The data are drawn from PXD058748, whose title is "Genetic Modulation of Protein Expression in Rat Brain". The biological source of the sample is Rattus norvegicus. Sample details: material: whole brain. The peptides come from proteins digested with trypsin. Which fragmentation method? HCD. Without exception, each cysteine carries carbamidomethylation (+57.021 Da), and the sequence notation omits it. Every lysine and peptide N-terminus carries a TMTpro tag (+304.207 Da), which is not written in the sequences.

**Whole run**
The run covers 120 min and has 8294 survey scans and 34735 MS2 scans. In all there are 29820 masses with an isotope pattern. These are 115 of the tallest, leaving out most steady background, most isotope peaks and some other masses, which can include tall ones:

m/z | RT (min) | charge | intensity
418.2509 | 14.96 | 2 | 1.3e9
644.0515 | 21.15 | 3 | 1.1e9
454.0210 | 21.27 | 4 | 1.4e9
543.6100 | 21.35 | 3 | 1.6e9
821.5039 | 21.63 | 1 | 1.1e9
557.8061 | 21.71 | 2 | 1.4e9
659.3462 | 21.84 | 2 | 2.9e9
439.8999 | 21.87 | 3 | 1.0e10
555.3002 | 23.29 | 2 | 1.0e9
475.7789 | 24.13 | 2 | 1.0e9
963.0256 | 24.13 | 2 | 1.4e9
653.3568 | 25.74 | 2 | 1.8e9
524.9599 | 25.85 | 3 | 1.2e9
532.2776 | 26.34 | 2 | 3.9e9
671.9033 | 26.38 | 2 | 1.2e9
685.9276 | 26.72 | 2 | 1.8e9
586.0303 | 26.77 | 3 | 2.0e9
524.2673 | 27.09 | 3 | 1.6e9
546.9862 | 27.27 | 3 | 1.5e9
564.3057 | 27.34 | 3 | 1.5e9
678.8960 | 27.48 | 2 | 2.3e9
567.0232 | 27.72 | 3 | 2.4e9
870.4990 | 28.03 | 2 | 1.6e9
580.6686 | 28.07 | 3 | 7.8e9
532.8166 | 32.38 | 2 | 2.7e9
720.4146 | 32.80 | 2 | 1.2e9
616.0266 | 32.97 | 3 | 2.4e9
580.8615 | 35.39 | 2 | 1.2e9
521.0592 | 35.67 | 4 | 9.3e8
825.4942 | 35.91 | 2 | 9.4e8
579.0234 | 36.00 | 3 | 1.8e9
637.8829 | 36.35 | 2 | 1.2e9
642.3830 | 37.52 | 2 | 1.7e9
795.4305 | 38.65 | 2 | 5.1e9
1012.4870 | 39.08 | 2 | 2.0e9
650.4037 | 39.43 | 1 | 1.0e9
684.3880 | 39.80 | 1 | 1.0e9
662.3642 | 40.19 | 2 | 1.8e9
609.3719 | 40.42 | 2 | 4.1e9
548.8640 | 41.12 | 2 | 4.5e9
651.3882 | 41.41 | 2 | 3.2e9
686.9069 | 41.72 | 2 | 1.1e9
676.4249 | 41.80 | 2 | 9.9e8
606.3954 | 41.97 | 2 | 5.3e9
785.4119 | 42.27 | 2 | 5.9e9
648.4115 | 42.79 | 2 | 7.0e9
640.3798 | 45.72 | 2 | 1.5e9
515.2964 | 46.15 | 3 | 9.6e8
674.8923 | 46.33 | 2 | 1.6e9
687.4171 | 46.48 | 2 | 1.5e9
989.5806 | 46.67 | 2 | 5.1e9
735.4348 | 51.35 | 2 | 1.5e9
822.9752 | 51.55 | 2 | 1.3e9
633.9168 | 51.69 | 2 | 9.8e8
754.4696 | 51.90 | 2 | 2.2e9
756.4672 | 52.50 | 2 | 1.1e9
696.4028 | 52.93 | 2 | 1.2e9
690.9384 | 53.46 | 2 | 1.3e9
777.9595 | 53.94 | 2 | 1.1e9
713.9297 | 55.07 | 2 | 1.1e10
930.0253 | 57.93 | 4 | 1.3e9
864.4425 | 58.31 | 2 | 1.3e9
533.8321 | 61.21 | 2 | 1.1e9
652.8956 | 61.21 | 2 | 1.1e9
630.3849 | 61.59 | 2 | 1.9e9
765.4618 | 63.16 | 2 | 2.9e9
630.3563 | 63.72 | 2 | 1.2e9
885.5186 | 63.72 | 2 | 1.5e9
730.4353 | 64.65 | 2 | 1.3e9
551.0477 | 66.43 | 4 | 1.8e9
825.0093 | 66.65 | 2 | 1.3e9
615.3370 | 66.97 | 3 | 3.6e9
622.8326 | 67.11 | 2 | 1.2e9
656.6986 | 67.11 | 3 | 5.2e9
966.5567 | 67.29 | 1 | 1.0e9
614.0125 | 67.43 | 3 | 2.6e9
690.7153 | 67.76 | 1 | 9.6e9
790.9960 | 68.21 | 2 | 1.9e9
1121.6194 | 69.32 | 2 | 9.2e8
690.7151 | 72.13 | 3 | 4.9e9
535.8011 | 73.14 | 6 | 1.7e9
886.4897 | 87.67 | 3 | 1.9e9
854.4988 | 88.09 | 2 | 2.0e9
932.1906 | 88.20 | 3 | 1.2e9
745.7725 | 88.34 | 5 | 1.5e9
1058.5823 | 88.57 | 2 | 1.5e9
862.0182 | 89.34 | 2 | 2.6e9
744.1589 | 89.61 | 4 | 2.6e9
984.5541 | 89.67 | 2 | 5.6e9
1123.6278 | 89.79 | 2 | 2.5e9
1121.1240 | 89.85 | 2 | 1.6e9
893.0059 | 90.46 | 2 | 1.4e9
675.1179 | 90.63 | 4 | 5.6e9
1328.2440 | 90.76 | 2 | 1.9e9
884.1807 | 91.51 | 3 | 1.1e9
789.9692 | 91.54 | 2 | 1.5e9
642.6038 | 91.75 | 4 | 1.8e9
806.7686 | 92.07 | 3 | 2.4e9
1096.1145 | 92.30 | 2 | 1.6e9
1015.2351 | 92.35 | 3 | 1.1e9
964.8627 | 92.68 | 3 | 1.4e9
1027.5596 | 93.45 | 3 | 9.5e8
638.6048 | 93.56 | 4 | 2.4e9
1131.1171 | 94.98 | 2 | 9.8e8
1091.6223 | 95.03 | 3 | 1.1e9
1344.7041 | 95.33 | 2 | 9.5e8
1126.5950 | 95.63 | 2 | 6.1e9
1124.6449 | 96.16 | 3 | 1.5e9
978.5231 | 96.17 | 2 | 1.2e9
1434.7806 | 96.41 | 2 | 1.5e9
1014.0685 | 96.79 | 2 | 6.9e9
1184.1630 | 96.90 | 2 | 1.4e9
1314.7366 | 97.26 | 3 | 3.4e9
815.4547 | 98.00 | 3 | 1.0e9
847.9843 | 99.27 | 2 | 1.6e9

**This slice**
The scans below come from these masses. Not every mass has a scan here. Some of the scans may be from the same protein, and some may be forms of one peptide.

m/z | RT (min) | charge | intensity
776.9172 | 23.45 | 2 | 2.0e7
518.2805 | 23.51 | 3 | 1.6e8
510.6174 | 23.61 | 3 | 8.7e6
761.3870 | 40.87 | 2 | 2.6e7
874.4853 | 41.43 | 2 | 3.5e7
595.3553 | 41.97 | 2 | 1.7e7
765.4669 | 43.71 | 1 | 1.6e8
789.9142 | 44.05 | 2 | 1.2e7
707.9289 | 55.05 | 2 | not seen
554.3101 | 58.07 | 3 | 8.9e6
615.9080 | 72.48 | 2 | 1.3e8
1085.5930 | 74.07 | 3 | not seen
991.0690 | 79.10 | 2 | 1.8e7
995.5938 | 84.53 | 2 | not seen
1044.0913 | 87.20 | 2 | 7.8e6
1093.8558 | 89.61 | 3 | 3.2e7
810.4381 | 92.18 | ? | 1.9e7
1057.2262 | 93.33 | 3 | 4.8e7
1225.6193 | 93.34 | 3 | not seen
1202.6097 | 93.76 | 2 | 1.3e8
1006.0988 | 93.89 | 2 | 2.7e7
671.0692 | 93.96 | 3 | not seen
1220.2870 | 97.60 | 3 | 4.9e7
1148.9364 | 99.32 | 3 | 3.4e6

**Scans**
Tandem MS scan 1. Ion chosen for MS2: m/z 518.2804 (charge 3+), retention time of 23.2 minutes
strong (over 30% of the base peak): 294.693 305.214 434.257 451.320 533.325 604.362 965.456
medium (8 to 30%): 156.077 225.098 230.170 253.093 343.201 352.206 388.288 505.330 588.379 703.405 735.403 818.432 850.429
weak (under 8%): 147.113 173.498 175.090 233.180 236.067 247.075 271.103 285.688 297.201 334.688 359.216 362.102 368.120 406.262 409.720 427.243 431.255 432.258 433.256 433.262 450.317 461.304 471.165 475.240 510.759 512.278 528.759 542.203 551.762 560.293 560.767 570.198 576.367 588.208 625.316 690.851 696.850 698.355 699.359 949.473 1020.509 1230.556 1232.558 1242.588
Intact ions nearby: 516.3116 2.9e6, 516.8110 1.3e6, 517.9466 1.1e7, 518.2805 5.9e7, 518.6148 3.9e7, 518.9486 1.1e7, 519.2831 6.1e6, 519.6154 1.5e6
Peptide candidates:
1) EVAMDDHK (prob. 99%)
Source protein: Sodium/potassium-transporting ATPase subunit alpha-2 (Atp1a2, P06686)
Fragment annotation: 225.098 = internal-DH-CO, 247.075 = internal-MD, 253.093 = internal-DH, 294.693 = y2^2, 305.214 = intact tag, 343.201 = y3-H2O^2, 352.206 = y3^2, 362.102 = internal-MDD, 368.120 = internal-DDH, 406.262 = a1, 409.720 = y4^2, 434.257 = b1, 451.320 = y1, 475.240 = y5^2, 505.330 = a2, 510.759 = y6^2, 512.278 = precursor-H2O^3, 533.325 = b2, 551.762 = b7^2, 560.293 = y7^2, 576.367 = a3, 588.379 = y2, 604.362 = b3, 703.405 = y3, 735.403 = b4, 818.432 = y4, 850.429 = b5, 949.473 = y5, 965.456 = b6, 1020.509 = y6

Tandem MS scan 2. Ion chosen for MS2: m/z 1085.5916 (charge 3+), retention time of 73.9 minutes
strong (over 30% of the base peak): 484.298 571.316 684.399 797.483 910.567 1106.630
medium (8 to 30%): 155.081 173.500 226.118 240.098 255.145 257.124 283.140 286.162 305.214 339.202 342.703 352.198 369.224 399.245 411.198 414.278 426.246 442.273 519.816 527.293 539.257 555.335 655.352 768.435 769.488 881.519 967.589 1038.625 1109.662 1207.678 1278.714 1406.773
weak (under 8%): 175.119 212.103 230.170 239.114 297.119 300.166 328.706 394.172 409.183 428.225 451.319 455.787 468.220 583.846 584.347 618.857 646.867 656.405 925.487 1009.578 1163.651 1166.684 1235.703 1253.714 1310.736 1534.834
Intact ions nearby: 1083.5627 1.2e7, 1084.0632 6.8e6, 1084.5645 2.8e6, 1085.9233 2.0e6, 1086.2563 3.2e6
Peptide candidates:
1) HELLLGAAGSGPGAGQQQATPGALLQTGPPR (prob. 99%)
Source protein: U5 small nuclear ribonucleoprotein 40 kDa protein (Snrnp40, D4A944)
Fragment annotation: 155.081 = internal-GP, 175.119 = y1, 212.103 = internal-GPG, 226.118 = internal-PGA, 255.145 = y2-NH3, 257.124 = internal-QQ, 283.140 = internal-GPGA, 286.162 = b2^2, 305.214 = intact tag, 339.202 = internal-PGAL, 342.703 = b3^2, 352.198 = y3-NH3, 369.224 = y3, 399.245 = b4^2, 411.198 = internal-PGAGQ, 414.278 = a1, 426.246 = y4, 442.273 = b1, 455.787 = b5^2, 484.298 = b6^2, 519.816 = b7^2, 527.293 = y5, 539.257 = internal-PGAGQQ, 555.335 = b8^2, 571.316 = b2, 583.846 = b9^2, 584.347 = b9^2 iso1, 646.867 = b11-H2O^2, 655.352 = y6, 656.405 = a3, 684.399 = b3, 768.435 = y7, 769.488 = a4, 797.483 = b4, 881.519 = y8, 910.567 = b5, 967.589 = b6, 1009.578 = y10, 1038.625 = b7, 1106.630 = y11, 1109.662 = b8, 1166.684 = b9, 1207.678 = y12, 1235.703 = b10-H2O, 1253.714 = b10, 1278.714 = y13, 1310.736 = b11, 1406.773 = y14, 1534.834 = y15

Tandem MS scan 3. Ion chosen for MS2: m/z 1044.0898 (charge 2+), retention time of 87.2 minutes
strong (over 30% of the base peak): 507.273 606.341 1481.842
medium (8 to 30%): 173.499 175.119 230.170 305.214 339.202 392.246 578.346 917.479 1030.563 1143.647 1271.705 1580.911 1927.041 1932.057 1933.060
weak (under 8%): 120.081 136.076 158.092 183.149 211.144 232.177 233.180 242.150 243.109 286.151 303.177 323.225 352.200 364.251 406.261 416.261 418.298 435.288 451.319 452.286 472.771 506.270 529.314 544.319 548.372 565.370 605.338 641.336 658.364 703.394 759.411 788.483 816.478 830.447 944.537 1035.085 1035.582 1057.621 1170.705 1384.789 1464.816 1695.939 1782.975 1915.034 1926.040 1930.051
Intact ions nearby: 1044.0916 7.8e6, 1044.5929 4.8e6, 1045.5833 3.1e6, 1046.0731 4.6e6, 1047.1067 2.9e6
Peptide candidates:
1) SDVPIQLLSATNQIQR (prob. 99%)
Source protein: Rho/Rac guanine nucleotide exchange factor 18 (Arhgef18, A0A8I5ZLL3)
Fragment annotation: 158.092 = y1-NH3, 175.119 = y1, 183.149 = internal-PI-CO, 211.144 = internal-PI, 242.150 = internal-IQ, 243.109 = internal-NQ, 286.151 = y2-NH3, 303.177 = y2, 305.214 = intact tag, 339.202 = internal-PIQ, 364.251 = a1, 392.246 = b1, 416.261 = y3, 452.286 = internal-PIQL, 507.273 = b2, 544.319 = y4, 565.370 = internal-PIQLL, 578.346 = a3, 606.341 = b3, 641.336 = y5-NH3, 658.364 = y5, 703.394 = b4, 759.411 = y6, 788.483 = a5, 816.478 = b5, 830.447 = y7, 917.479 = y8, 944.537 = b6, 1030.563 = y9, 1035.085 = precursor-H2O^2, 1035.582 = precursor-NH3^2, 1057.621 = b7, 1143.647 = y10, 1170.705 = b8, 1271.705 = y11, 1384.789 = y12, 1464.816 = y13-NH3, 1481.842 = y13, 1580.911 = y14, 1695.939 = y15

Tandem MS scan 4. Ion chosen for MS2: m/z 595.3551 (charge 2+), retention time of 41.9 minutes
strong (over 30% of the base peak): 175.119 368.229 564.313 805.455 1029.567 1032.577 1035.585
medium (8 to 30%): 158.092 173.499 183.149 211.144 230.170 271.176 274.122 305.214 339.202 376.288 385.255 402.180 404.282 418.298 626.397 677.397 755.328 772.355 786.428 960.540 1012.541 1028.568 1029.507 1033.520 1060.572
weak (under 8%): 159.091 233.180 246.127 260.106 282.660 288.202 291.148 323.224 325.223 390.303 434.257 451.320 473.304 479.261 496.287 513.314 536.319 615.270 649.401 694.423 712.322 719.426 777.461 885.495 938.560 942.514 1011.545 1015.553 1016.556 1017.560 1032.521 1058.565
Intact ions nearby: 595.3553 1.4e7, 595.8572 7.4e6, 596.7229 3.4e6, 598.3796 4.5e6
Peptide candidates:
1) VCLQPIR (prob. 99%)
Source protein: Receptor-type tyrosine-protein phosphatase S (Ptprs, Q64605) (or a close relative)
Fragment annotation: 158.092 = y1-NH3, 175.119 = y1, 271.176 = y2-NH3, 288.202 = y2, 305.214 = intact tag, 339.202 = internal-LQP, 368.229 = y3-NH3, 376.288 = a1, 385.255 = y3, 402.180 = internal-CLQ, 404.282 = b1, 496.287 = y4-NH3, 513.314 = y4, 536.319 = a2, 564.313 = b2, 626.397 = y5, 649.401 = a3, 677.397 = b3, 777.461 = a4, 786.428 = y6, 805.455 = b4

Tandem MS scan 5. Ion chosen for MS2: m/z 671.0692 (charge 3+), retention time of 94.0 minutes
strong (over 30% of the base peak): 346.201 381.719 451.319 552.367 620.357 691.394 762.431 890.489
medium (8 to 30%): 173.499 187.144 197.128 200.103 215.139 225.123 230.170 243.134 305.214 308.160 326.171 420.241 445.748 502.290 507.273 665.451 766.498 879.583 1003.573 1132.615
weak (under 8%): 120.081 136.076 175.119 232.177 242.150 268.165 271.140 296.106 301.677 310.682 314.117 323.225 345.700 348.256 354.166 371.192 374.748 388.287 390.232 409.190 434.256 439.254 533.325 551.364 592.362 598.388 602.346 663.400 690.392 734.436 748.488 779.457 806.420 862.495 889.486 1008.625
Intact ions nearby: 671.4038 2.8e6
Peptide candidates:
1) DSLAAQLEITLTK (prob. 99%)
Source protein: Rho-associated protein kinase 2 (Rock2, Q62868)
Fragment annotation: 187.144 = internal-IT-CO, 197.128 = internal-IT-H2O, 200.103 = internal-AQ, 215.139 = internal-IT, 225.123 = internal-LE-H2O, 242.150 = internal-QL, 243.134 = internal-LE, 271.140 = internal-AAQ, 305.214 = intact tag, 371.192 = internal-QLE, 374.748 = y4-H2O^2, 420.241 = b1, 451.319 = y1, 507.273 = b2, 552.367 = y2, 592.362 = a3, 602.346 = b3-H2O, 620.357 = b3, 663.400 = a4, 665.451 = y3, 691.394 = b4, 734.436 = a5, 748.488 = y4-H2O, 762.431 = b5, 766.498 = y4, 862.495 = a6, 879.583 = y5, 890.489 = b6, 1003.573 = b7, 1008.625 = y6, 1132.615 = b8

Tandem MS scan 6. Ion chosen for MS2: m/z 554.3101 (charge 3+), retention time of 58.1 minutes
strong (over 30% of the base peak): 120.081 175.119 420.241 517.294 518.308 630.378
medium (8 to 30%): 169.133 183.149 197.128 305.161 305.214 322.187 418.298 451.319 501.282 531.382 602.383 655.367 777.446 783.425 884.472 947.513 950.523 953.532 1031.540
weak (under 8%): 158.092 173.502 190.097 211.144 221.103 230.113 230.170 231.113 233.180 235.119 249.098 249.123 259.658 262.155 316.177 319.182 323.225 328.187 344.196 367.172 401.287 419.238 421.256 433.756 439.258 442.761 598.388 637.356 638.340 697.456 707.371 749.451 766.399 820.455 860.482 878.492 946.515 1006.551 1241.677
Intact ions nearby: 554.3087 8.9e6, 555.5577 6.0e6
Peptide candidates:
1) DPLFTQHPVFR (prob. 99%)
Source protein: Peroxisomal ATPase PEX1 (Pex1, D3ZZB2)
Fragment annotation: 120.081 = imm F, 158.092 = y1-NH3, 169.133 = internal-PV-CO, 175.119 = y1, 183.149 = internal-PL-CO, 197.128 = internal-PV, 211.144 = internal-PL, 230.113 = internal-TQ, 231.113 = internal-FT-H2O, 235.119 = internal-HP, 249.123 = internal-FT, 259.658 = y4^2, 305.161 = y2-NH3, 305.214 = intact tag, 322.187 = y2, 328.187 = y5^2, 344.196 = internal-PVF, 367.172 = internal-TQH, 420.241 = b1, 421.256 = y3, 501.282 = y4-NH3, 517.294 = b2, 518.308 = y4, 602.383 = a3, 630.378 = b3, 638.340 = y5-NH3, 655.367 = y5, 749.451 = a4, 766.399 = y6-NH3, 777.446 = b4, 783.425 = y6, 860.482 = b5-H2O, 878.492 = b5, 884.472 = y7, 1006.551 = b6, 1031.540 = y8, 1241.677 = y10

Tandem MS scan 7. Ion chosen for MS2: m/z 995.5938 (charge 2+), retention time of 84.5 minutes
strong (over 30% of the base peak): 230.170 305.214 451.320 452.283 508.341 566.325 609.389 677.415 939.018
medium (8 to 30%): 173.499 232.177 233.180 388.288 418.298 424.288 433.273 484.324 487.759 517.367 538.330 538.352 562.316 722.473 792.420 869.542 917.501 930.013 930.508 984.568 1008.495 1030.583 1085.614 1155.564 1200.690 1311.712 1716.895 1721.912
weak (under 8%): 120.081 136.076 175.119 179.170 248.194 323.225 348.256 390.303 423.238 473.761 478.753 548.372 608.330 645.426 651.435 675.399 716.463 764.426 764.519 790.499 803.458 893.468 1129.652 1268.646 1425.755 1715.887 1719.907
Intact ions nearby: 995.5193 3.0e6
Peptide candidates:
1) QELQNLVAIPEK (prob. 99%)
Source protein: bMERB domain-containing protein 1 (Bmerb1, Q5FVJ5)
Fragment annotation: 305.214 = intact tag, 433.273 = b1, 451.320 = y1, 562.316 = b2, 675.399 = b3, 677.415 = y3, 790.499 = y4, 803.458 = b4, 917.501 = b5, 1030.583 = b6, 1129.652 = b7, 1200.690 = b8

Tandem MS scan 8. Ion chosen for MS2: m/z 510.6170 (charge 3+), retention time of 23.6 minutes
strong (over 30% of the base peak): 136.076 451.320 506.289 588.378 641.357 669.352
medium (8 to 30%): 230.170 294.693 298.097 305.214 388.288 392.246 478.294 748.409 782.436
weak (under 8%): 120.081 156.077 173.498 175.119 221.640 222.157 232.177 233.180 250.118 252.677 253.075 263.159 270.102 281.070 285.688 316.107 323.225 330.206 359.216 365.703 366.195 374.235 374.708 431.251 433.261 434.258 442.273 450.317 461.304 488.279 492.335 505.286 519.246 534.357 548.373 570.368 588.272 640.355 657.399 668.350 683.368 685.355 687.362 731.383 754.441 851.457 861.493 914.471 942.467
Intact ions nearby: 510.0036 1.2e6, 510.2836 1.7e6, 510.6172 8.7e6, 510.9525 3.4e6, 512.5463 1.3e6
Peptide candidates:
1) SNYICHK (prob. 99%)
Source protein: Rho-associated protein kinase 2 (Rock2, Q62868)
Fragment annotation: 136.076 = imm Y, 270.102 = internal-CH-CO, 294.693 = y2^2, 298.097 = internal-CH, 305.214 = intact tag, 366.195 = y3-NH3^2, 374.708 = y3^2, 392.246 = b1, 431.251 = y4^2, 451.320 = y1, 478.294 = a2, 488.279 = b2-H2O, 506.289 = b2, 570.368 = y2-H2O, 588.378 = y2, 641.357 = a3, 669.352 = b3, 731.383 = y3-NH3, 748.409 = y3, 754.441 = a4, 782.436 = b4, 861.493 = y4, 914.471 = a5, 942.467 = b5

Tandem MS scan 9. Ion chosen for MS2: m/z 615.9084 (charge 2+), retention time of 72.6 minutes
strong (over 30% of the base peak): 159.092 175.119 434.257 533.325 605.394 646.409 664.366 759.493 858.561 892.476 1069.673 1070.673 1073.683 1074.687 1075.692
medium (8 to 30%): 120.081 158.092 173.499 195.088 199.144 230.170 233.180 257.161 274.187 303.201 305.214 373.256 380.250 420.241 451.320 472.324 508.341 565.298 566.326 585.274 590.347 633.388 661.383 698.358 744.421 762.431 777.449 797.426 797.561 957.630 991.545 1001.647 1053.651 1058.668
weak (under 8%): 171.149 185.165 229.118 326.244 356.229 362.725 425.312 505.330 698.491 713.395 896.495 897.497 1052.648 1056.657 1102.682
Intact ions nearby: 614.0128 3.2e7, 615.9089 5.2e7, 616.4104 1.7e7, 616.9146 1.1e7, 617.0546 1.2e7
Peptide candidates:
1) EVLIVVVR (prob. 99%)
Source protein: Protein kinase C beta type (Prkcb, P68403)
Fragment annotation: 158.092 = y1-NH3, 175.119 = y1, 257.161 = y2-NH3, 274.187 = y2, 305.214 = intact tag, 326.244 = internal-VLI, 356.229 = y3-NH3, 373.256 = y3, 425.312 = internal-VLIV, 434.257 = b1, 472.324 = y4, 505.330 = a2, 533.325 = b2, 646.409 = b3, 698.491 = y6, 759.493 = b4, 797.561 = y7, 858.561 = b5, 957.630 = b6
Likely interfering peptide: DLGATWVVLGHSER/3 at m/z 615.34, with 585.274 = y5, 590.347 = b3, 661.383 = b4, 698.358 = y6, 762.431 = b5, 797.426 = y7, 896.495 = y8

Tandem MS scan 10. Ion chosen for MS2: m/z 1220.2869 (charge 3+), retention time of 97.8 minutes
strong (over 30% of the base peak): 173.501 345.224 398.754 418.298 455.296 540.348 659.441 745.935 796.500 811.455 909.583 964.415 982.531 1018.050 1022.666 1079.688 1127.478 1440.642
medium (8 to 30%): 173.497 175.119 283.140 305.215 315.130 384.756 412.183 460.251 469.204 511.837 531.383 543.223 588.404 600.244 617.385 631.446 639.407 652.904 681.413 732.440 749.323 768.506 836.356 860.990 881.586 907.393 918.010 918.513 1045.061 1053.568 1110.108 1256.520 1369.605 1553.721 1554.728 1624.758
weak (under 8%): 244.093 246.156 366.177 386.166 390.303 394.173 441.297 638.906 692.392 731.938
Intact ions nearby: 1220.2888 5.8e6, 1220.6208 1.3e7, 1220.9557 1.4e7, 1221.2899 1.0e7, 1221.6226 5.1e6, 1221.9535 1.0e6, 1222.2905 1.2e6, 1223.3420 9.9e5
Peptide candidates:
1) ILGAHILGPGAGEMVNEAALALEYGASCEDVAR (prob. 99%)
Source protein: Dihydrolipoyl dehydrogenase, mitochondrial (Dld, Q6P6R2)
Fragment annotation: 175.119 = y1, 244.093 = internal-NE, 246.156 = y2, 283.140 = internal-GPGA, 305.215 = intact tag, 315.130 = internal-NEA, 345.224 = y3, 386.166 = internal-NEAA, 390.303 = a1, 398.754 = b5^2, 412.183 = internal-PGAGE, 418.298 = b1, 455.296 = b6^2, 460.251 = y4, 511.837 = b7^2, 531.383 = b2, 540.348 = b8^2, 543.223 = internal-PGAGEM, 588.404 = b3, 617.385 = b10^2, 631.446 = a4, 652.904 = b11^2, 659.441 = b4, 681.413 = b12^2, 745.935 = b13^2, 749.323 = y6, 768.506 = a5, 796.500 = b5, 811.455 = b14^2, 836.356 = y7, 860.990 = b15^2, 881.586 = a6, 907.393 = y8, 909.583 = b6, 918.010 = b16^2, 918.513 = b16^2 iso1, 964.415 = y9, 982.531 = b17^2, 1018.050 = b18^2, 1022.666 = b7, 1045.061 = b19-NH3^2, 1053.568 = b19^2, 1079.688 = b8, 1110.108 = b20^2, 1127.478 = y10, 1256.520 = y11, 1369.605 = y12, 1440.642 = y13, 1553.721 = y14, 1554.728 = y14 iso1, 1624.758 = y15

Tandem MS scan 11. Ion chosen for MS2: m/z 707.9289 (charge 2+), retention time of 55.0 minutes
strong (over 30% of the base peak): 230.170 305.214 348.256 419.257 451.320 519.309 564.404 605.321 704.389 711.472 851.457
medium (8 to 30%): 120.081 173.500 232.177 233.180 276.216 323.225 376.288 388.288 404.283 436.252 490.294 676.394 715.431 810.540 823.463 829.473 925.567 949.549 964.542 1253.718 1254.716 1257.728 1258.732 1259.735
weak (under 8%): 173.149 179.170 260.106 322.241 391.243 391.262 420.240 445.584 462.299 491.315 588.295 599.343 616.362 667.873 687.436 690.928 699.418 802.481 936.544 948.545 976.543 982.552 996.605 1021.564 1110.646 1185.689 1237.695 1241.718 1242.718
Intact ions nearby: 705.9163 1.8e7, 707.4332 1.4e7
Peptide candidates:
1) NADVFLK (prob. 99%)
Source protein: Triple functional domain protein (Trio, F1M0Z1)
Fragment annotation: 120.081 = imm F, 305.214 = intact tag, 391.262 = a1, 419.257 = b1, 451.320 = y1, 462.299 = a2, 490.294 = b2, 564.404 = y2, 588.295 = b3-NH3, 605.321 = b3, 676.394 = a4, 699.418 = precursor-NH3^2, 704.389 = b4, 711.472 = y3, 810.540 = y4, 823.463 = a5, 851.457 = b5, 925.567 = y5, 936.544 = a6, 964.542 = b6, 996.605 = y6

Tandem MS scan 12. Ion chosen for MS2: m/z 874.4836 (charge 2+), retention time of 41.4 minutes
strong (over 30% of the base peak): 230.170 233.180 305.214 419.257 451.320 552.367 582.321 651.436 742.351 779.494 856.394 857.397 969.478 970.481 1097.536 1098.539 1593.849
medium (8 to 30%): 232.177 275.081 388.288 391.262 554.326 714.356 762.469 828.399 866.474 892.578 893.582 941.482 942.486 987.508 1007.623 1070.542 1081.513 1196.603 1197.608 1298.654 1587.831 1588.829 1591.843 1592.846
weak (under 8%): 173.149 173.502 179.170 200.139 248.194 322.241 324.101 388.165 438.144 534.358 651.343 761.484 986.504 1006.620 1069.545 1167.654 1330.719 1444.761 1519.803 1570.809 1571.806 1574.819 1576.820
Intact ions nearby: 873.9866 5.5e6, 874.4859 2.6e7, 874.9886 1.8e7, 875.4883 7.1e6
Peptide candidates:
1) NYCNIQVTK (prob. 99%)
Source protein: Coatomer subunit delta (Arcn1, Q66H80)
Fragment annotation: 275.081 = internal-CN, 305.214 = intact tag, 324.101 = internal-YC, 388.165 = internal-CNI, 391.262 = a1, 419.257 = b1, 438.144 = internal-YCN, 451.320 = y1, 534.358 = y2-H2O, 552.367 = y2, 554.326 = a2, 582.321 = b2, 651.436 = y3, 714.356 = a3, 742.351 = b3, 761.484 = y4-H2O, 762.469 = y4-NH3, 779.494 = y4, 828.399 = a4, 856.394 = b4, 857.397 = b4 iso1, 892.578 = y5, 893.582 = y5 iso1, 941.482 = a5, 969.478 = b5, 970.481 = b5 iso1, 1006.620 = y6, 1007.623 = y6 iso1, 1069.545 = a6, 1097.536 = b6, 1196.603 = b7

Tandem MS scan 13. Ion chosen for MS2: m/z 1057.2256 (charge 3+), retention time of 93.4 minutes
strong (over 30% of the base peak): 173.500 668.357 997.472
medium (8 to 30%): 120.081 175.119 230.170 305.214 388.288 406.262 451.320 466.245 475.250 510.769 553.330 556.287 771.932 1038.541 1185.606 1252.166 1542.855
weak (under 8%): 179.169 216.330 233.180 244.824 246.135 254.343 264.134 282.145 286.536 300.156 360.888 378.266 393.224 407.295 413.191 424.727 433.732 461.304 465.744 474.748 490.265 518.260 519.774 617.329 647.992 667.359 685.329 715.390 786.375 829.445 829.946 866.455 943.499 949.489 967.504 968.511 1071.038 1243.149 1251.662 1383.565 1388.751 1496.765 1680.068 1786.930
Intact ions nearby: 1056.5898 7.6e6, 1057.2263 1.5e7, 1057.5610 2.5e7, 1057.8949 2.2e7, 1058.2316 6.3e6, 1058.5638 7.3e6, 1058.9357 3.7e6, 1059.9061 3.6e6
Peptide candidates:
1) TFDPTTAFVVEDLKPNTEYAFR (prob. 99%)
Source protein: Receptor-type tyrosine-protein phosphatase S (Ptprs, Q64605)
Fragment annotation: 120.081 = imm F, 175.119 = y1, 282.145 = internal-PTT-H2O, 300.156 = internal-PTT, 305.214 = intact tag, 378.266 = a1, 393.224 = y3, 406.262 = b1, 475.250 = internal-FVVE, 518.260 = internal-PTTAF, 553.330 = b2, 556.287 = y4, 617.329 = internal-PTTAFV, 668.357 = b3, 685.329 = y5, 715.390 = y9^2, 771.932 = y10^2, 786.375 = y6, 829.445 = y11^2, 829.946 = y11^2 iso1, 866.455 = b5, 943.499 = y13^2, 949.489 = b6-H2O, 967.504 = b6, 968.511 = b6 iso1, 997.472 = y8, 1038.541 = b7, 1185.606 = b8, 1243.149 = y19-NH3^2, 1251.662 = y19^2, 1252.166 = y19^2 iso1, 1542.855 = y10, 1786.930 = y12

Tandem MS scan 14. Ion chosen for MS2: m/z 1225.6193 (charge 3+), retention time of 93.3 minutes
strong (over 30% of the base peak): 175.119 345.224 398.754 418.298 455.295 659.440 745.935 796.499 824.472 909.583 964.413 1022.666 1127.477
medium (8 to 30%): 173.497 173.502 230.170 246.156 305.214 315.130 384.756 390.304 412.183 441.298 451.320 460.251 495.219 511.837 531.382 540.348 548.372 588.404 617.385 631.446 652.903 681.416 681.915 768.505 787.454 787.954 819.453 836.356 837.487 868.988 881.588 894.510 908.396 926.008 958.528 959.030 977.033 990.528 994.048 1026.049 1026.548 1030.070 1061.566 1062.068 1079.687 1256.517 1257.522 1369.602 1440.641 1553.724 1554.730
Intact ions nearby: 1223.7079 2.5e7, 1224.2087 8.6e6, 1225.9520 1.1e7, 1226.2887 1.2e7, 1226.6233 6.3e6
Against scan 10, this peptide measures about 16.00 Da heavier. The peaks in common include that scan's y4, y7, y9, y10, y11, y12, y13 and y14. Shifted by that mass, divided by the ion's charge: scan 10's b14^2 to 819.453, b15^2 to 868.988, b16^2 to 926.008, b17^2 to 990.528, b18^2 to 1026.049.
Peptide candidates:
1) ILGAHILGPGAGEM[Oxidation]VNEAALALEYGASCEDVAR (prob. 99%)
Source protein: Dihydrolipoyl dehydrogenase, mitochondrial (Dld, Q6P6R2)
Fragment annotation: 175.119 = y1, 246.156 = y2, 305.214 = intact tag, 315.130 = internal-NEA, 345.224 = y3, 390.304 = a1, 398.754 = b5^2, 412.183 = internal-PGAGE, 418.298 = b1, 455.295 = b6^2, 460.251 = y4, 511.837 = b7^2, 531.382 = b2, 540.348 = b8^2, 588.404 = b3, 617.385 = b10^2, 631.446 = a4, 652.903 = b11^2, 659.440 = b4, 681.416 = b12^2, 681.915 = b12^2 iso1, 745.935 = b13^2, 768.505 = a5, 796.499 = b5, 819.453 = b14^2, 836.356 = y7, 868.988 = b15^2, 881.588 = a6, 909.583 = b6, 926.008 = b16^2, 964.413 = y9, 990.528 = b17^2, 1022.666 = b7, 1026.049 = b18^2, 1026.548 = b18^2 iso1, 1061.566 = b19^2, 1079.687 = b8, 1127.477 = y10, 1256.517 = y11, 1257.522 = y11 iso1, 1369.602 = y12, 1440.641 = y13, 1553.724 = y14, 1554.730 = y14 iso1

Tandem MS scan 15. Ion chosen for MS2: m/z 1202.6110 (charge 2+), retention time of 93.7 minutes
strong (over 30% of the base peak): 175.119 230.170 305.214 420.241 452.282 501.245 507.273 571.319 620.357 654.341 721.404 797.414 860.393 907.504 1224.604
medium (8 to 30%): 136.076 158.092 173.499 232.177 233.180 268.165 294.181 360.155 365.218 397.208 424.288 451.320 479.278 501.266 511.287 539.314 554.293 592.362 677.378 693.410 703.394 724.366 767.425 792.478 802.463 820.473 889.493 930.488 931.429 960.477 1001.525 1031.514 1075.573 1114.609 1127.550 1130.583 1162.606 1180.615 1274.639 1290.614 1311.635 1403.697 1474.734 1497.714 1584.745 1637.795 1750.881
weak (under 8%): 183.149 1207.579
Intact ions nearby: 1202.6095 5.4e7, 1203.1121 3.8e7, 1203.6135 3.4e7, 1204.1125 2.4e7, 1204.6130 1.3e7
Peptide candidates:
1) FSDIYALCVAYPEPLGER (prob. 99%)
Source protein: Cullin 2 (Cul2, D4A0H4)
Fragment annotation: 136.076 = imm Y, 158.092 = y1-NH3, 175.119 = y1, 268.165 = internal-PLG, 305.214 = intact tag, 397.208 = internal-EPLG, 424.288 = a1, 452.282 = b1, 539.314 = b2, 554.293 = y5-NH3, 571.319 = y5, 654.341 = b3, 767.425 = b4, 797.414 = y7, 930.488 = b5, 960.477 = y8, 1001.525 = b6, 1031.514 = y9, 1114.609 = b7, 1130.583 = y10, 1274.639 = b8, 1290.614 = y11, 1403.697 = y12, 1474.734 = y13, 1637.795 = y14, 1750.881 = y15
Likely interfering peptide: DSLTVSWSPPVAPFDYYR/2 at m/z 1202.61, with 501.245 = y3, 507.273 = b2, 620.357 = b3, 721.404 = b4, 820.473 = b5, 860.393 = y6, 907.504 = b6, 931.429 = y7, 1127.550 = y9, 1180.615 = b8, 1224.604 = y10, 1311.635 = y11, 1497.714 = y12, 1584.745 = y13

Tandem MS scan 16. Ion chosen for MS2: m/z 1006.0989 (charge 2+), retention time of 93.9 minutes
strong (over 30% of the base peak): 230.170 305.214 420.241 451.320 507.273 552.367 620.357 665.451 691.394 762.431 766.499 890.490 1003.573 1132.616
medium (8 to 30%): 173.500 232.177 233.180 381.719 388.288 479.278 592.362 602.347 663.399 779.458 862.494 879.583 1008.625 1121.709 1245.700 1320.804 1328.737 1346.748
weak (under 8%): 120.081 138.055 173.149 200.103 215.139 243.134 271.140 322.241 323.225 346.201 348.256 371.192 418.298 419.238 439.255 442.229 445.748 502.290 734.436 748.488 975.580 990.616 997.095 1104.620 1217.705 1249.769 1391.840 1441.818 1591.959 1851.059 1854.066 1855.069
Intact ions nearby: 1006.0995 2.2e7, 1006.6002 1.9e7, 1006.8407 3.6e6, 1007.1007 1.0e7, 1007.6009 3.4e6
The same neutral mass as scan 5, at another charge and at about the same time. Shared peaks include scan 5's b7, b8, y1, y2, y3, y4, y5 and y6.
Peptide candidates:
1) DSLAAQLEITLTK (prob. 99%)
Source protein: Rho-associated protein kinase 2 (Rock2, Q62868)
Fragment annotation: 200.103 = internal-AQ, 215.139 = internal-IT, 243.134 = internal-LE, 271.140 = internal-AAQ, 305.214 = intact tag, 371.192 = internal-QLE, 420.241 = b1, 442.229 = internal-AQLE, 451.320 = y1, 479.278 = a2, 507.273 = b2, 552.367 = y2, 592.362 = a3, 602.347 = b3-H2O, 620.357 = b3, 663.399 = a4, 665.451 = y3, 691.394 = b4, 734.436 = a5, 748.488 = y4-H2O, 762.431 = b5, 766.499 = y4, 862.494 = a6, 879.583 = y5, 890.490 = b6, 975.580 = a7, 990.616 = y6-H2O, 997.095 = precursor-H2O^2, 1003.573 = b7, 1008.625 = y6, 1104.620 = a8, 1121.709 = y7, 1132.616 = b8, 1217.705 = a9, 1245.700 = b9, 1249.769 = y8, 1320.804 = y9, 1328.737 = b10-H2O, 1346.748 = b10, 1391.840 = y10, 1441.818 = b11-H2O, 1591.959 = y12

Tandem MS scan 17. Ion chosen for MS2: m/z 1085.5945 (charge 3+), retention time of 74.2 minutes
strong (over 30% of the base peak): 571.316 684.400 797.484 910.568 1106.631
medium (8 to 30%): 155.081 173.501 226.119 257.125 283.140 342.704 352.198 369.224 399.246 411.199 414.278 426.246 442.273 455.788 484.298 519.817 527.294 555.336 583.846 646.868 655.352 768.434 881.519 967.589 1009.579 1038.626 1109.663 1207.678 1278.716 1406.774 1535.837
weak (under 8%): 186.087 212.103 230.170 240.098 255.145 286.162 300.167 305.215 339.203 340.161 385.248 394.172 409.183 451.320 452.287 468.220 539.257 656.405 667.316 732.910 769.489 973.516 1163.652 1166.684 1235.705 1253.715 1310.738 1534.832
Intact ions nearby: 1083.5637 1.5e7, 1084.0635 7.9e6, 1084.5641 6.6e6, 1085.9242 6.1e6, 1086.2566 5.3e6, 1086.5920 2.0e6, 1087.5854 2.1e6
Same precursor as scan 2 and at about the same time. Recurring here: scan 2's y7, y8, y10, y11, y12, y13, y14 and y15.
Peptide candidates:
1) HELLLGAAGSGPGAGQQQATPGALLQTGPPR (prob. 99%)
Source protein: U5 small nuclear ribonucleoprotein 40 kDa protein (Snrnp40, D4A944)
Fragment annotation: 155.081 = internal-GP, 186.087 = internal-GQ, 212.103 = internal-GPG, 226.119 = internal-PGA, 255.145 = y2-NH3, 257.125 = internal-QQ, 283.140 = internal-GPGA, 286.162 = b2^2, 305.215 = intact tag, 339.203 = internal-PGAL, 342.704 = b3^2, 352.198 = y3-NH3, 369.224 = y3, 399.246 = b4^2, 411.199 = internal-PGAGQ, 414.278 = a1, 426.246 = y4, 442.273 = b1, 452.287 = internal-PGALL, 455.788 = b5^2, 484.298 = b6^2, 519.817 = b7^2, 527.294 = y5, 539.257 = internal-PGAGQQ, 555.336 = b8^2, 571.316 = b2, 583.846 = b9^2, 646.868 = b11-H2O^2, 655.352 = y6, 656.405 = a3, 684.400 = b3, 732.910 = b13^2, 768.434 = y7, 769.489 = a4, 797.484 = b4, 881.519 = y8, 910.568 = b5, 967.589 = b6, 1009.579 = y10, 1038.626 = b7, 1106.631 = y11, 1109.663 = b8, 1166.684 = b9, 1207.678 = y12, 1235.705 = b10-H2O, 1253.715 = b10, 1278.716 = y13, 1310.738 = b11, 1406.774 = y14, 1534.832 = y15, 1535.837 = b14

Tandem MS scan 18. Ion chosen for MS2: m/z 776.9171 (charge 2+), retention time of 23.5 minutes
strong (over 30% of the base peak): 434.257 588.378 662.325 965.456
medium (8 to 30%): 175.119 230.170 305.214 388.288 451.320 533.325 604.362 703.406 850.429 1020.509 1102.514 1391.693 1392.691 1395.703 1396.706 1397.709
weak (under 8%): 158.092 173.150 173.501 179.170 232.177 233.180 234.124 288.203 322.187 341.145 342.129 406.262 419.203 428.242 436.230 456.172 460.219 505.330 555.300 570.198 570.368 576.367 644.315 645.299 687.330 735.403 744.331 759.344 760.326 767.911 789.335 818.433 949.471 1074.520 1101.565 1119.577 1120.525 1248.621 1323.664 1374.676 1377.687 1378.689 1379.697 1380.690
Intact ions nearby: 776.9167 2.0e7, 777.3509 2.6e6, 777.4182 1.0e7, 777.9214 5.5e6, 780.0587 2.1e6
Same neutral mass as scan 1, at another charge and at about the same time. The peaks in common include scan 1's b5, b6, y1, y2, y3, y4, y5 and y6.
Peptide candidates:
1) EVAMDDHK (prob. 99%)
Source protein: Sodium/potassium-transporting ATPase subunit alpha-2 (Atp1a2, P06686)
Fragment annotation: 305.214 = intact tag, 406.262 = a1, 434.257 = b1, 451.320 = y1, 505.330 = a2, 533.325 = b2, 570.368 = y2-H2O, 576.367 = a3, 588.378 = y2, 604.362 = b3, 703.406 = y3, 735.403 = b4, 767.911 = precursor-H2O^2, 818.433 = y4, 850.429 = b5, 949.471 = y5, 965.456 = b6, 1020.509 = y6, 1074.520 = a7, 1101.565 = y7-H2O, 1102.514 = b7, 1119.577 = y7

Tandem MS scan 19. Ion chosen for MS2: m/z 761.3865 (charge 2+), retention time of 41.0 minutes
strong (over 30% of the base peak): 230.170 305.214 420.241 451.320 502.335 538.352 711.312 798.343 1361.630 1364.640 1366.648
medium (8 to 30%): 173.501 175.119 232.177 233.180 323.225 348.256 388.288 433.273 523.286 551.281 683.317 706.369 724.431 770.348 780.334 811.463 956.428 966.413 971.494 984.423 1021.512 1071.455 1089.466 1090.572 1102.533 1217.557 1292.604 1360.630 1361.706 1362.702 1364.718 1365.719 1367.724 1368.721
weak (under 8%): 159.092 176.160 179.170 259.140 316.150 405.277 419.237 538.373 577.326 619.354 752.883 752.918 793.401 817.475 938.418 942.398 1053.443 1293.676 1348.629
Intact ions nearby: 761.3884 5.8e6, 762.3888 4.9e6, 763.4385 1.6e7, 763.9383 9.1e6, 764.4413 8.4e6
Peptide candidates:
1) DMCSWSK (prob. 99%)
Source protein: Unconventional myosin-Va (Myo5a, Q9QYF3)
Fragment annotation: 159.092 = imm W, 305.214 = intact tag, 420.241 = b1, 451.320 = y1, 523.286 = a2, 538.352 = y2, 551.281 = b2, 683.317 = a3, 711.312 = b3, 724.431 = y3, 770.348 = a4, 780.334 = b4-H2O, 798.343 = b4, 811.463 = y4, 956.428 = a5, 966.413 = b5-H2O, 971.494 = y5, 984.423 = b5, 1053.443 = b6-H2O, 1071.455 = b6, 1102.533 = y6

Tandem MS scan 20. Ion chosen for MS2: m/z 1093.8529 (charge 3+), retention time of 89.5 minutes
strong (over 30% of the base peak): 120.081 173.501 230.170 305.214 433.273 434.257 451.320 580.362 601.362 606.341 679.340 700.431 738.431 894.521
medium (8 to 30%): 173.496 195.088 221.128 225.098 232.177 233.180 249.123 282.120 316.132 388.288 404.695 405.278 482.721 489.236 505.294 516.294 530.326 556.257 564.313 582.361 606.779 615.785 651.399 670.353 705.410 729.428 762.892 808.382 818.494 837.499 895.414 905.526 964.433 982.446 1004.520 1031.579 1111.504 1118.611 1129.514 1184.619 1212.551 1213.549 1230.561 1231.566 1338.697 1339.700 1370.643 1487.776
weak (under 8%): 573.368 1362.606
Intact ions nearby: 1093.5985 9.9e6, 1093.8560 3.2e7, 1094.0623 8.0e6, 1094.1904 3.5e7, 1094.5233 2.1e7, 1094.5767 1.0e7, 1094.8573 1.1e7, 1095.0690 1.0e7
Peptide candidates:
1) QMDESSFTMTFFGQGYSHGVSAEK (prob. 99%)
Source protein: Saccharopine dehydrogenase-like oxidoreductase (Sccpdh, Q6AY30)
Fragment annotation: 120.081 = imm F, 195.088 = internal-HG, 221.128 = internal-FT-CO, 225.098 = internal-SH, 249.123 = internal-FT, 282.120 = internal-SHG, 305.214 = intact tag, 405.278 = a1, 433.273 = b1, 451.320 = y1, 516.294 = y7^2, 564.313 = b2, 580.362 = y2, 651.399 = y3, 679.340 = b3, 738.431 = y4, 808.382 = b4, 837.499 = y5, 894.521 = y6, 895.414 = b5, 964.433 = b6-H2O, 982.446 = b6, 1031.579 = y7, 1111.504 = b7-H2O, 1118.611 = y8, 1129.514 = b7, 1212.551 = b8-H2O, 1213.549 = b8-H2O iso1, 1230.561 = b8, 1231.566 = b8 iso1, 1338.697 = y10, 1339.700 = y10 iso1

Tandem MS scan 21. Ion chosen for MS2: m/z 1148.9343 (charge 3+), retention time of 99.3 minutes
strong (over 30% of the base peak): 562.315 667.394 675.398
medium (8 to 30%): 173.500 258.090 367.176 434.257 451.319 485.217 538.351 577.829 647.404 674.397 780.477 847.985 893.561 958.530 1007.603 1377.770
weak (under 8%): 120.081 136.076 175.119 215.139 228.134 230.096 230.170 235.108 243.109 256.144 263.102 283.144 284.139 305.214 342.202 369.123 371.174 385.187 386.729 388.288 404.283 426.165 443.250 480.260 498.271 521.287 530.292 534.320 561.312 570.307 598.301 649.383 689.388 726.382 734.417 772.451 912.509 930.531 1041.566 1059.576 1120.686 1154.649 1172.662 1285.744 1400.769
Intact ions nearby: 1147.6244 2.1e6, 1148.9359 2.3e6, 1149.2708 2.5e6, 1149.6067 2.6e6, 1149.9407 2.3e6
Peptide candidates:
1) EQIPWTLIDFYDNQPCINLIESK (prob. 99%)
Source protein: Unconventional myosin-Va (Myo5a, Q9QYF3)
Fragment annotation: 120.081 = imm F, 136.076 = imm Y, 215.139 = internal-TL, 228.134 = internal-IN, 230.096 = internal-PC-CO, 235.108 = internal-DF-CO, 243.109 = internal-NQ, 256.144 = internal-PW-CO, 258.090 = internal-PC, 263.102 = internal-DF, 284.139 = internal-PW, 305.214 = intact tag, 342.202 = internal-LID, 367.176 = internal-PWT-H2O, 371.174 = internal-PCI, 385.187 = internal-PWT, 426.165 = internal-DFY, 434.257 = b1, 443.250 = internal-TLID, 451.319 = y1, 485.217 = internal-PCIN, 498.271 = internal-IPWT, 534.320 = a2, 538.351 = y2, 562.315 = b2, 598.301 = internal-PCINL, 647.404 = a3, 649.383 = y3-H2O, 667.394 = y3, 675.398 = b3, 689.388 = y9^2, 726.382 = internal-PWTLID, 772.451 = b4, 780.477 = y4, 893.561 = y5, 930.531 = a5, 958.530 = b5, 1007.603 = y6, 1041.566 = b6-H2O, 1059.576 = b6, 1120.686 = y7, 1154.649 = b7-H2O, 1172.662 = b7, 1285.744 = b8, 1377.770 = y9, 1400.769 = b9

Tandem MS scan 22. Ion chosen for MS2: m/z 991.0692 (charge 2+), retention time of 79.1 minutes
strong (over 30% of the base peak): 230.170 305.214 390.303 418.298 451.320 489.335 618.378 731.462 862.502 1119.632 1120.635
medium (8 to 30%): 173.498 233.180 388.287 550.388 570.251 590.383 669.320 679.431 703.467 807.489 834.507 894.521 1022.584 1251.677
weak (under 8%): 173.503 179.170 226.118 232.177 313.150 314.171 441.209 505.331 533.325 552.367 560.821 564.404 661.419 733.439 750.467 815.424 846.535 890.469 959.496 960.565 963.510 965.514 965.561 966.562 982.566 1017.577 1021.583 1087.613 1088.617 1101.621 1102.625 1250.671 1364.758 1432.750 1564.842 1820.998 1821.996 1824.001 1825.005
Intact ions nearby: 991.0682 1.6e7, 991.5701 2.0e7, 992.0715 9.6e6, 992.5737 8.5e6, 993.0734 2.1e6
Peptide candidates:
1) IAELMPGASGAEVK (prob. 99%)
Source protein: 26S proteasome regulatory subunit 8 (Psmc5, P62198)
Fragment annotation: 226.118 = internal-PGA, 305.214 = intact tag, 313.150 = internal-PGAS, 314.171 = internal-AEL, 390.303 = a1, 418.298 = b1, 441.209 = internal-PGASGA, 451.320 = y1, 489.335 = b2, 550.388 = y2, 590.383 = a3, 618.378 = b3, 661.419 = y3-H2O, 679.431 = y3, 703.467 = a4, 731.462 = b4, 733.439 = y4-NH3, 750.467 = y4, 807.489 = y5, 834.507 = a5, 862.502 = b5, 894.521 = y6, 965.561 = y7, 966.562 = y7 iso1, 1022.584 = y8, 1087.613 = b8, 1088.617 = b8 iso1, 1101.621 = y9-H2O, 1102.625 = y9-H2O iso1, 1119.632 = y9, 1120.635 = y9 iso1, 1250.671 = y10, 1251.677 = y10 iso1

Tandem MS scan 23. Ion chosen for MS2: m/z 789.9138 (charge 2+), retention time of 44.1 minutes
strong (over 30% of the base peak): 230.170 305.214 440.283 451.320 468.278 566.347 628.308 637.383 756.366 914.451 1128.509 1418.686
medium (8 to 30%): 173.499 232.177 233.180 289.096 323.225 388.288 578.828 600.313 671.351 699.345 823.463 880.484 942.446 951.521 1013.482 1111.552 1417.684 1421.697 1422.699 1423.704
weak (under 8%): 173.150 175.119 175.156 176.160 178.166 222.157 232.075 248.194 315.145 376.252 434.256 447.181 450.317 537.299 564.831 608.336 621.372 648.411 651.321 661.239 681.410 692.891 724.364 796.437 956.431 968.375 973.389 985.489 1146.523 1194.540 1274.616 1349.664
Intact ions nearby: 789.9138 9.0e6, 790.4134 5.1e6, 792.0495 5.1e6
Peptide candidates:
1) YCAGWADK (prob. 99%)
Source protein: Aldehyde dehydrogenase 1A1 (Aldh1a1, P51647)
Fragment annotation: 232.075 = internal-CA, 289.096 = internal-CAG, 305.214 = intact tag, 315.145 = internal-AGW, 440.283 = a1, 451.320 = y1, 468.278 = b1, 566.347 = y2, 600.313 = a2, 628.308 = b2, 637.383 = y3, 671.351 = a3, 699.345 = b3, 756.366 = b4, 823.463 = y4, 880.484 = y5, 914.451 = a5, 942.446 = b5, 951.521 = y6, 985.489 = a6, 1013.482 = b6, 1111.552 = y7, 1128.509 = b7

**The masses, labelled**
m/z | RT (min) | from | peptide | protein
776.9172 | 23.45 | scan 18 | EVAMDDHK | Atp1a2
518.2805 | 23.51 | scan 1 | EVAMDDHK | Atp1a2
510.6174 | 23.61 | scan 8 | SNYICHK | Rock2
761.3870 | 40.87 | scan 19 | DMCSWSK | Myo5a
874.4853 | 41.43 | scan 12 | NYCNIQVTK | Arcn1
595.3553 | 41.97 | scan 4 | VCLQPIR | Ptprs (or a close relative)
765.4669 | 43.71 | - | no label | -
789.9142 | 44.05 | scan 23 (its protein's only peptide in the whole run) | YCAGWADK | Aldh1a1 (rests on one peptide)
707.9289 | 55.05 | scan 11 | NADVFLK | Trio
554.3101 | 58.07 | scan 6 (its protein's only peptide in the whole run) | DPLFTQHPVFR | Pex1 (rests on one peptide)
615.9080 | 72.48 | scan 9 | EVLIVVVR | Prkcb
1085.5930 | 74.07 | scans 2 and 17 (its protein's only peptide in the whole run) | HELLLGAAGSGPGAGQQQATPGALLQTGPPR | Snrnp40 (rests on one peptide)
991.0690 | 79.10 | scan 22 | IAELMPGASGAEVK | Psmc5
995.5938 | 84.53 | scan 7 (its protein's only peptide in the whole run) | QELQNLVAIPEK | Bmerb1 (rests on one peptide)
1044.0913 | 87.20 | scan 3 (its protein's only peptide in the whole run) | SDVPIQLLSATNQIQR | Arhgef18 (rests on one peptide)
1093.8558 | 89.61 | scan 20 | QMDESSFTMTFFGQGYSHGVSAEK | Sccpdh
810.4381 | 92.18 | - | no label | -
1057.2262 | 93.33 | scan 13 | TFDPTTAFVVEDLKPNTEYAFR | Ptprs
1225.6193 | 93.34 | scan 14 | ILGAHILGPGAGEM[Oxidation]VNEAALALEYGASCEDVAR | Dld
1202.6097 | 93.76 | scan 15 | FSDIYALCVAYPEPLGER | Cul2
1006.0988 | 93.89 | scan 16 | DSLAAQLEITLTK | Rock2
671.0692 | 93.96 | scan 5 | DSLAAQLEITLTK | Rock2
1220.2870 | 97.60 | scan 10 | ILGAHILGPGAGEMVNEAALALEYGASCEDVAR | Dld
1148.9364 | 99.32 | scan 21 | EQIPWTLIDFYDNQPCINLIESK | Myo5a

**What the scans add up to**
- Scans 4 and 13: 2 peptides of Receptor-type tyrosine-protein phosphatase S (Ptprs, Q64605). These scans cover residues 559-580 and 1681-1687 of its 1907 residues. 1 of the peptides could also come from a close relative.
- Scans 5, 8 and 16: 2 peptides of Rho-associated protein kinase 2 (Rock2, Q62868). These scans cover residues 909-921 and 1253-1259 of its 1388 residues.
- Scans 19 and 21: 2 peptides of Unconventional myosin-Va (Myo5a, Q9QYF3). These scans cover residues 480-502 and 1682-1688 of its 1828 residues.